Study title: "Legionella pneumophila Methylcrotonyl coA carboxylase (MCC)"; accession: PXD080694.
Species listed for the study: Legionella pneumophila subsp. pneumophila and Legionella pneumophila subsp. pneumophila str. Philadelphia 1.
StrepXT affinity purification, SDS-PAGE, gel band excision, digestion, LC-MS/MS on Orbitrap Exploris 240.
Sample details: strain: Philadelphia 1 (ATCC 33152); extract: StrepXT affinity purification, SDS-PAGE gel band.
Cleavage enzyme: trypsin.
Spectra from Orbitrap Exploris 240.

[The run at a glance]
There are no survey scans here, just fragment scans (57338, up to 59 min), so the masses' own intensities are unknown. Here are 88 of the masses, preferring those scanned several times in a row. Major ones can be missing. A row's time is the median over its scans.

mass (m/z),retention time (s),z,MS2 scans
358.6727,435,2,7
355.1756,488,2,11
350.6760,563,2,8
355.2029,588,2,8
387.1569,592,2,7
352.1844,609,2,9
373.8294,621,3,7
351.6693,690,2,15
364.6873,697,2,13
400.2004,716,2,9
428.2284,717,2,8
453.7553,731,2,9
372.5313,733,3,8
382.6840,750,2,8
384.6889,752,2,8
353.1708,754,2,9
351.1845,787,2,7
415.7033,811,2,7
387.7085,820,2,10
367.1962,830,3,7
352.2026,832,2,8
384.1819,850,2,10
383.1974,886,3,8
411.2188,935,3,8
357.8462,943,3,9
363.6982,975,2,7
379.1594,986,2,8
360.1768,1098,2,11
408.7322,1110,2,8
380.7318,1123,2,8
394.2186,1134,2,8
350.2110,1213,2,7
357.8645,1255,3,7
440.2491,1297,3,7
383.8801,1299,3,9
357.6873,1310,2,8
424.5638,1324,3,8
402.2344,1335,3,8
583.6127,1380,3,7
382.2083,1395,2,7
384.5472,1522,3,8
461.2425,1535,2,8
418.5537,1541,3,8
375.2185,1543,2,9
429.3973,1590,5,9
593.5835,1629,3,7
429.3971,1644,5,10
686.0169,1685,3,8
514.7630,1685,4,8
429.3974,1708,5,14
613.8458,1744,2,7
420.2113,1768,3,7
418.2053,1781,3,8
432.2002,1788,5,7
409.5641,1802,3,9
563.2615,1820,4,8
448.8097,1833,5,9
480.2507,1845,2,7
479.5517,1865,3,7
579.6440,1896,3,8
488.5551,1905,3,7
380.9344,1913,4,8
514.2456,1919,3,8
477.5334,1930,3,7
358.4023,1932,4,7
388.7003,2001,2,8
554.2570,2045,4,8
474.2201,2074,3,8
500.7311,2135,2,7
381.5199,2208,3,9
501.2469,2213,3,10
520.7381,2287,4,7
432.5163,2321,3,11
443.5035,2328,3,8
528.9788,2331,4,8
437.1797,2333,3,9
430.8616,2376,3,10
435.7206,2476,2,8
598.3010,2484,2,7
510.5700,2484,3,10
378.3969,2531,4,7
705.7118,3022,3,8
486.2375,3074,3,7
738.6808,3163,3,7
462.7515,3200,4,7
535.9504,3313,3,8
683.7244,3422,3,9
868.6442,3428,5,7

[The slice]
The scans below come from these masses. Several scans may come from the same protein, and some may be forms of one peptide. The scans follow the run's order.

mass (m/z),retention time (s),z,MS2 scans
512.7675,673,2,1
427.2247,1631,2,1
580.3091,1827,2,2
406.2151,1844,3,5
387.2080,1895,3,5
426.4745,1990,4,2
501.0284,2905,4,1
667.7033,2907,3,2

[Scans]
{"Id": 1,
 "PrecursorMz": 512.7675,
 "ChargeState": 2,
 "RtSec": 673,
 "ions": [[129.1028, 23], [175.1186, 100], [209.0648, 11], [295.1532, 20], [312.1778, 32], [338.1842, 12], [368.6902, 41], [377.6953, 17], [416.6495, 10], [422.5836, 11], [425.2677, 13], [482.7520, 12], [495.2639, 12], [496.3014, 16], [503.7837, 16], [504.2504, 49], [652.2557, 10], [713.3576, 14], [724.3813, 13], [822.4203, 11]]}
Best hit: NREEALHR
Confidence: 99%
Alternatives: none found
Protein: Biotin carboxylase (lpg1829, Q5ZUG9)
Identified fragments:
* 175.1186 = y1
* 295.1532 = y2-NH3
* 312.1778 = y2
* 368.6902 = y6-H2O^2
* 377.6953 = y6^2
* 496.3014 = y4
* 504.2504 = precursor-NH3^2
* 713.3576 = b6

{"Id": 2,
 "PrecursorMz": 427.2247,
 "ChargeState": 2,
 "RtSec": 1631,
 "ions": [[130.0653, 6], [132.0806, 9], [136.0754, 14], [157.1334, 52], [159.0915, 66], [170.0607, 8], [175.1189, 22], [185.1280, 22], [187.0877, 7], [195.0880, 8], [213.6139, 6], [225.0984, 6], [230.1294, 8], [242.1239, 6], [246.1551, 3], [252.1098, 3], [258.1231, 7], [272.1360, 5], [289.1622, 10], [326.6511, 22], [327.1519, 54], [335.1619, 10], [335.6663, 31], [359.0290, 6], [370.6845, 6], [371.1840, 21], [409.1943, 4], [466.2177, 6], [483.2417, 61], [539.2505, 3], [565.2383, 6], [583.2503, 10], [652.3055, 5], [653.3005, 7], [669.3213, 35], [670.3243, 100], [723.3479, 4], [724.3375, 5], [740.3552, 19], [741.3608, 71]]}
Best hit: IAWGHNR
Confidence: 98%
Alternatives: none found
Protein: Biotin carboxylase (lpg1829, Q5ZUG9)
Identified fragments:
* 157.1334 = a2
* 159.0915 = immonium W
* 175.1189 = y1
* 185.1280 = b2
* 195.0880 = internal GH
* 230.1294 = internal AW-CO
* 242.1239 = y4^2
* 252.1098 = internal HN
* 258.1231 = internal AW
* 272.1360 = y2-NH3
* 289.1622 = y2
* 326.6511 = y5-NH3^2
* 335.1619 = y5^2
* 370.6845 = y6^2
* 409.1943 = y3-NH3
* 466.2177 = y4-NH3
* 483.2417 = y4
* 669.3213 = y5
* 740.3552 = y6

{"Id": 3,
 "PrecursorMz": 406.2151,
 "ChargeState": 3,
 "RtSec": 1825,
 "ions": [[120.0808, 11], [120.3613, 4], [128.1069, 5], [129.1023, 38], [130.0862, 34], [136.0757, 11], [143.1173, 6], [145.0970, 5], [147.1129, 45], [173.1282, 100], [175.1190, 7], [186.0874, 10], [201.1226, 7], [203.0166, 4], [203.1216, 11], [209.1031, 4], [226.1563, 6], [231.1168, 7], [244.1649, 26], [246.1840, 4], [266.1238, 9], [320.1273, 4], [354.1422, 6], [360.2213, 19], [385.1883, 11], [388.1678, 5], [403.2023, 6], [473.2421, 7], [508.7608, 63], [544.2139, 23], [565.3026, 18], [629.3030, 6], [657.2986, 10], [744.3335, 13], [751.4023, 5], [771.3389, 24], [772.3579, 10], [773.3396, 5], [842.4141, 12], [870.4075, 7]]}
Best hit: SLAH(cam)YDIGGVK
Confidence: 85%
Alternatives: none found
Protein: Biotin carboxylase (lpg1829, Q5ZUG9)
Identified fragments:
* 129.1023 = y1-H2O
* 130.0862 = y1-NH3
* 136.0757 = immonium Y
* 147.1129 = y1
* 173.1282 = a2
* 201.1226 = b2
* 244.1649 = a3
* 246.1840 = y2
* 266.1238 = internal AH(cam)
* 360.2213 = y4
* 473.2421 = y8^2
* 508.7608 = y9^2
* 544.2139 = internal AH(cam)YD
* 565.3026 = y10^2
* 629.3030 = b5
* 744.3335 = b6
* 751.4023 = y7

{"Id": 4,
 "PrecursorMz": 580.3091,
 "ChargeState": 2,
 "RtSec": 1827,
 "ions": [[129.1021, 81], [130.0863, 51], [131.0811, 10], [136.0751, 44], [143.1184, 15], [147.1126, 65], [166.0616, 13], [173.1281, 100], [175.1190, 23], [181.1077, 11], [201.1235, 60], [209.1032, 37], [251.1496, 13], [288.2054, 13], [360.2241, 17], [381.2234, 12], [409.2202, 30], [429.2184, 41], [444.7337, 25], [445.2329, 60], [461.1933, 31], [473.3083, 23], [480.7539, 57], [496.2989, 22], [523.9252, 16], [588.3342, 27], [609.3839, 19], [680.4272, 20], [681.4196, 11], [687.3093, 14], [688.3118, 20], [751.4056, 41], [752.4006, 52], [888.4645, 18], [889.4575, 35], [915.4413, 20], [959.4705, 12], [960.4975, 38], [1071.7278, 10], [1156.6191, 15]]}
Against scan 3, the neutral mass is about 57.02 Da lighter. The peaks in common include scan 3's b2, y1, y4 and y7. Shifted by that mass, divided by the ion's charge: scan 3's b6 to 687.3093, y8^2 to 444.7337.
Best hit: SLAHYDIGGVK
Confidence: 99%
Alternatives: none found
Protein: Biotin carboxylase (lpg1829, Q5ZUG9)
Identified fragments:
* 129.1021 = y1-H2O
* 130.0863 = y1-NH3
* 136.0751 = immonium Y
* 147.1126 = y1
* 173.1281 = a2
* 181.1077 = internal AH-CO
* 201.1235 = b2
* 209.1032 = internal AH
* 360.2241 = y4
* 381.2234 = a4
* 409.2202 = b4
* 429.2184 = b8^2
* 444.7337 = y8^2
* 473.3083 = y5
* 588.3342 = y6
* 687.3093 = b6
* 751.4056 = y7
* 888.4645 = y8

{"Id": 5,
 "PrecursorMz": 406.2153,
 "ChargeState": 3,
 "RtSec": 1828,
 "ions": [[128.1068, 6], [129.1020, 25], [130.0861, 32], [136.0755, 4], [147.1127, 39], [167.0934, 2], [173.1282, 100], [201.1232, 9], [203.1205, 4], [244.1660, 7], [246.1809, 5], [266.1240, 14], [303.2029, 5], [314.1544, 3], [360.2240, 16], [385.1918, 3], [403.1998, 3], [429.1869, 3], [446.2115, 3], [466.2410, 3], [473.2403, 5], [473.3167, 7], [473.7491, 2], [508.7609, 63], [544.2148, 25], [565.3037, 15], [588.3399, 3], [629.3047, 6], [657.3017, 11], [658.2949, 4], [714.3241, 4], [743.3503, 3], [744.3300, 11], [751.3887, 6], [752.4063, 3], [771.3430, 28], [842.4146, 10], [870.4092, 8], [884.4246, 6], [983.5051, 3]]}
The same precursor as scan 3 and at about the same time. Recurring here: scan 3's b5, b6, y1, y2, y4, y8^2, y9^2 and y10^2.
Best hit: SLAH(cam)YDIGGVK
Confidence: 90%
Alternatives: none found
Protein: Biotin carboxylase (lpg1829, Q5ZUG9)
Identified fragments:
* 129.1020 = y1-H2O
* 130.0861 = y1-NH3
* 136.0755 = immonium Y
* 147.1127 = y1
* 173.1282 = a2
* 201.1232 = b2
* 244.1660 = a3
* 246.1809 = y2
* 266.1240 = internal AH(cam)
* 303.2029 = y3
* 360.2240 = y4
* 429.1869 = internal AH(cam)Y
* 466.2410 = b4
* 473.2403 = y8^2
* 508.7609 = y9^2
* 544.2148 = internal AH(cam)YD
* 565.3037 = y10^2
* 588.3399 = y6
* 629.3047 = b5
* 744.3300 = b6

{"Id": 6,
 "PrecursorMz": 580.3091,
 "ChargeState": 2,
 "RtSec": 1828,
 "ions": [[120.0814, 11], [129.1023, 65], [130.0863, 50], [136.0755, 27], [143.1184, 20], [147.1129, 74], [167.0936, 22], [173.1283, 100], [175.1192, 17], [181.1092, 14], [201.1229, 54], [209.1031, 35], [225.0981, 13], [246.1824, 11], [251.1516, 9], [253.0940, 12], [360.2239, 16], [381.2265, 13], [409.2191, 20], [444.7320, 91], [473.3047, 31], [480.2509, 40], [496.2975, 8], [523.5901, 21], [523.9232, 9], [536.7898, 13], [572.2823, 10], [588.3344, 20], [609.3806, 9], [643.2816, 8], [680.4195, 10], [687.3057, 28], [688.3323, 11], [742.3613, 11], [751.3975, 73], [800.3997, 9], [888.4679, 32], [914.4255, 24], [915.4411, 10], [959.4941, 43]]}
Same precursor as scan 4 and at about the same time. Shared peaks include that scan's b4, b6, y1, y4, y5, y6, y7 and y8^2.
Best hit: SLAHYDIGGVK
Confidence: 99%
Alternatives: none found
Protein: Biotin carboxylase (lpg1829, Q5ZUG9)
Identified fragments:
* 129.1023 = y1-H2O
* 130.0863 = y1-NH3
* 136.0755 = immonium Y
* 147.1129 = y1
* 173.1283 = a2
* 181.1092 = internal AH-CO
* 201.1229 = b2
* 209.1031 = internal AH
* 246.1824 = y2
* 360.2239 = y4
* 381.2265 = a4
* 409.2191 = b4
* 444.7320 = y8^2
* 473.3047 = y5
* 480.2509 = y9^2
* 536.7898 = y10^2
* 572.2823 = b5
* 588.3344 = y6
* 687.3057 = b6
* 751.3975 = y7
* 800.3997 = b7
* 959.4941 = y9

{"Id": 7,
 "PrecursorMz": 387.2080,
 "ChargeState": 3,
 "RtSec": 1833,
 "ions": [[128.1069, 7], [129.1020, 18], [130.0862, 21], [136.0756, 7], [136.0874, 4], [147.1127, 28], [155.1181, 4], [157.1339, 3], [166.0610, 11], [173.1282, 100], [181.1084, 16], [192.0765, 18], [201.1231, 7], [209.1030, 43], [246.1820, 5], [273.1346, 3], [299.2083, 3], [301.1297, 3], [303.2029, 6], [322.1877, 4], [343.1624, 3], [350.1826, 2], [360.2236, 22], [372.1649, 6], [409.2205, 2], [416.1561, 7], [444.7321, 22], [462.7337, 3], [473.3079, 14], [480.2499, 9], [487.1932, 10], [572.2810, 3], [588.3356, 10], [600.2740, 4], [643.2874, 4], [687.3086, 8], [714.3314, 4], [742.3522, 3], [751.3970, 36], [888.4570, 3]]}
The same neutral mass as scan 4, in a different charge state and at about the same time. Shared peaks include scan 4's b6, y1, y4, y5, y6, y7, y8 and y8^2.
Best hit: SLAHYDIGGVK
Confidence: 99%
Alternatives: none found
Protein: Biotin carboxylase (lpg1829, Q5ZUG9)
Identified fragments:
* 129.1020 = y1-H2O
* 130.0862 = y1-NH3
* 136.0756 = immonium Y
* 147.1127 = y1
* 173.1282 = a2
* 181.1084 = internal AH-CO
* 201.1231 = b2
* 209.1030 = internal AH
* 246.1820 = y2
* 273.1346 = internal HY-CO
* 301.1297 = internal HY
* 303.2029 = y3
* 322.1877 = internal LAH
* 343.1624 = internal DIGG
* 360.2236 = y4
* 372.1649 = internal AHY
* 409.2205 = b4
* 416.1561 = internal HYD
* 444.7321 = y8^2
* 473.3079 = y5
* 480.2499 = y9^2
* 487.1932 = internal AHYD
* 572.2810 = b5
* 588.3356 = y6
* 687.3086 = b6
* 751.3970 = y7
* 888.4570 = y8

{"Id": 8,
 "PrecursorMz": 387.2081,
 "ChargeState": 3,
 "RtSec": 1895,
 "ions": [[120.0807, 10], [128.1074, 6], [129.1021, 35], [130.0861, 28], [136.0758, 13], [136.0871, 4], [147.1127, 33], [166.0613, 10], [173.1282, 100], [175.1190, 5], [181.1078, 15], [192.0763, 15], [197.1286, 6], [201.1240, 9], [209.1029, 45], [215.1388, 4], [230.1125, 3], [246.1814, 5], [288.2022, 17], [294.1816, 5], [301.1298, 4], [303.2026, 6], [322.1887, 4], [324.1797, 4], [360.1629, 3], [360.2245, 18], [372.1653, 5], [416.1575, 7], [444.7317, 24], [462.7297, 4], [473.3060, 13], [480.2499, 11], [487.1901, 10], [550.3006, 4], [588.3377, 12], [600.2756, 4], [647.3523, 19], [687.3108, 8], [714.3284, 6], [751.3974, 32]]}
The same precursor as scan 7. The peaks in common include scan 7's y2, y3, y4, y5, y6, y7, y8^2 and y9^2.
Best hit: SLAHYDIGGVK
Confidence: 99%
Alternatives: none found
Protein: Biotin carboxylase (lpg1829, Q5ZUG9)
Identified fragments:
* 129.1021 = y1-H2O
* 130.0861 = y1-NH3
* 136.0758 = immonium Y
* 147.1127 = y1
* 173.1282 = a2
* 181.1078 = internal AH-CO
* 201.1240 = b2
* 209.1029 = internal AH
* 246.1814 = y2
* 301.1298 = internal HY
* 303.2026 = y3
* 322.1887 = internal LAH
* 360.2245 = y4
* 372.1653 = internal AHY
* 416.1575 = internal HYD
* 444.7317 = y8^2
* 473.3060 = y5
* 480.2499 = y9^2
* 487.1901 = internal AHYD
* 588.3377 = y6
* 687.3108 = b6
* 751.3974 = y7

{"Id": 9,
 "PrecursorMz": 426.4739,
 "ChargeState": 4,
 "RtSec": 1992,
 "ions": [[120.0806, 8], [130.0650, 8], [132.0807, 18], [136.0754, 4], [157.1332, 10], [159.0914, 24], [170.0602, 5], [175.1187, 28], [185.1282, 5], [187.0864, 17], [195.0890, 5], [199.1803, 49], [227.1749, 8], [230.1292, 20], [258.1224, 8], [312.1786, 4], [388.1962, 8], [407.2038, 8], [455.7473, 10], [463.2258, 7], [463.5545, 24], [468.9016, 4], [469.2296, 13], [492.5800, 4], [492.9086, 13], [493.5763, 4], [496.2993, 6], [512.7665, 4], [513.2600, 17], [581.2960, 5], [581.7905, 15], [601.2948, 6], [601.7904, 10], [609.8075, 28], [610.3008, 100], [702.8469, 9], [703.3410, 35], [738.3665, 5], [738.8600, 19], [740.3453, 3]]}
Compared with scan 1, this peptide measures about 678.35 Da heavier. Shared peaks include scan 1's y1, y2 and y4.
Best hit: LIAWGHN(deam)REEALHR
Confidence: 95%
Alternatives: none found
Protein: Biotin carboxylase (lpg1829, Q5ZUG9)
Identified fragments:
* 157.1332 = internal IA-CO
* 159.0914 = immonium W
* 175.1187 = y1
* 185.1282 = internal IA
* 195.0890 = internal GH
* 199.1803 = a2
* 227.1749 = b2
* 230.1292 = internal AW-CO
* 258.1224 = internal AW
* 312.1786 = y2
* 388.1962 = y9^3
* 407.2038 = y10^3
* 455.7473 = y7^2
* 469.2296 = y11^3
* 492.9086 = y12^3
* 496.2993 = y4
* 513.2600 = y8^2
* 581.7905 = y9^2
* 601.2948 = y10-H2O^2
* 601.7904 = y10-NH3^2
* 610.3008 = y10^2
* 703.3410 = y11^2
* 738.8600 = y12^2

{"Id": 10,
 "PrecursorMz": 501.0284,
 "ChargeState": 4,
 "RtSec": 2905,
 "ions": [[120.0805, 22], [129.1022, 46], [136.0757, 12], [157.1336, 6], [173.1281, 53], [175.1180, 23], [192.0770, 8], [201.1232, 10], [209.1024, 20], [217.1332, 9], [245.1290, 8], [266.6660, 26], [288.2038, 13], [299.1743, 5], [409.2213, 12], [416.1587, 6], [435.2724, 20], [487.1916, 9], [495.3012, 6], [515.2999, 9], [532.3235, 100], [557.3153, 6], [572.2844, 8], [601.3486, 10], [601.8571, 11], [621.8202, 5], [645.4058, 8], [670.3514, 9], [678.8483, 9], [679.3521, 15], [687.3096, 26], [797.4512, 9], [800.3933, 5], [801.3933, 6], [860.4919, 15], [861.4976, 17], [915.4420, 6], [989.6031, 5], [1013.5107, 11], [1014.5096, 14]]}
Compared with scan 4, the neutral mass is about 841.48 Da heavier. The peaks in common include that scan's b2, b4 and b6.
Best hit: SLAHYDIGGVKTNIPFLR
Confidence: 99%
Alternatives: none found
Protein: Biotin carboxylase (lpg1829, Q5ZUG9)
Identified fragments:
* 120.0805 = immonium F
* 136.0757 = immonium Y
* 173.1281 = a2
* 175.1180 = y1
* 201.1232 = b2
* 209.1024 = internal AH
* 217.1332 = internal PF-CO
* 245.1290 = internal PF
* 266.6660 = y4^2
* 288.2038 = y2
* 409.2213 = b4
* 416.1587 = internal HYD
* 435.2724 = y3
* 487.1916 = internal AHYD
* 515.2999 = y4-NH3
* 532.3235 = y4
* 572.2844 = b5
* 601.3486 = y11^2
* 621.8202 = b12^2
* 645.4058 = y5
* 678.8483 = b13^2
* 687.3096 = b6
* 800.3933 = b7
* 860.4919 = y7
* 1013.5107 = b10
* 1014.5096 = b10 iso1

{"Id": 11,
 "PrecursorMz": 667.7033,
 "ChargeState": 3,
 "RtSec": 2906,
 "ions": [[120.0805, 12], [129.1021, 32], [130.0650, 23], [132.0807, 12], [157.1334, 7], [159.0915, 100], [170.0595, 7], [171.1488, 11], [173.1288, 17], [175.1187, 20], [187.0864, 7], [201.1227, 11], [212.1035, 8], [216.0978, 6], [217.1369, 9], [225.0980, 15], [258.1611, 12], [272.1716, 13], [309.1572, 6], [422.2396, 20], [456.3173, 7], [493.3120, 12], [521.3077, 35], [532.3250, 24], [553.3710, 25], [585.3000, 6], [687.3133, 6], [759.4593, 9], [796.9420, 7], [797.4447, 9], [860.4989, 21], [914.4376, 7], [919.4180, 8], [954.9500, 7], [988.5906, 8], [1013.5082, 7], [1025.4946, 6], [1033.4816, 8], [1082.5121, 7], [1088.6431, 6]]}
Same neutral mass as scan 10, in a different charge state and at about the same time. The peaks in common include scan 10's b2, b6, b10, y1, y4 and y7.
Best hit: SLAHYDIGGVKTNIPFLR
Confidence: 99%
Alternatives: none found
Protein: Biotin carboxylase (lpg1829, Q5ZUG9)
Identified fragments:
* 120.0805 = immonium F
* 173.1288 = a2
* 175.1187 = y1
* 201.1227 = b2
* 422.2396 = y7-NH3^2
* 532.3250 = y4
* 687.3133 = b6
* 759.4593 = y6
* 796.9420 = y14^2
* 797.4447 = y14^2 iso1
* 860.4989 = y7
* 914.4376 = b9
* 988.5906 = y8
* 1013.5082 = b10

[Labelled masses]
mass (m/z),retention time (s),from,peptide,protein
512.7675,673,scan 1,NREEALHR,Biotin carboxylase (Q5ZUG9)
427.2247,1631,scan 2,IAWGHNR,Biotin carboxylase (Q5ZUG9)
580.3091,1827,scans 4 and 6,SLAHYDIGGVK,Biotin carboxylase (Q5ZUG9)
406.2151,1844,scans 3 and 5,SLAH(cam)YDIGGVK,Biotin carboxylase (Q5ZUG9)
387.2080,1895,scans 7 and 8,SLAHYDIGGVK,Biotin carboxylase (Q5ZUG9)
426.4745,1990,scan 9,LIAWGHN(deam)REEALHR,Biotin carboxylase (Q5ZUG9)
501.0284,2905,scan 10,SLAHYDIGGVKTNIPFLR,Biotin carboxylase (Q5ZUG9)
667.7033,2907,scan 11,SLAHYDIGGVKTNIPFLR,Biotin carboxylase (Q5ZUG9)

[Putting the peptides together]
- Scans 1, 2, 3, 4, 5, 6, 7, 8, 9, 10 and 11: 5 peptides of Biotin carboxylase (lpg1829, Q5ZUG9). These scans cover residues 412-425 and 429-446 of its 677 residues.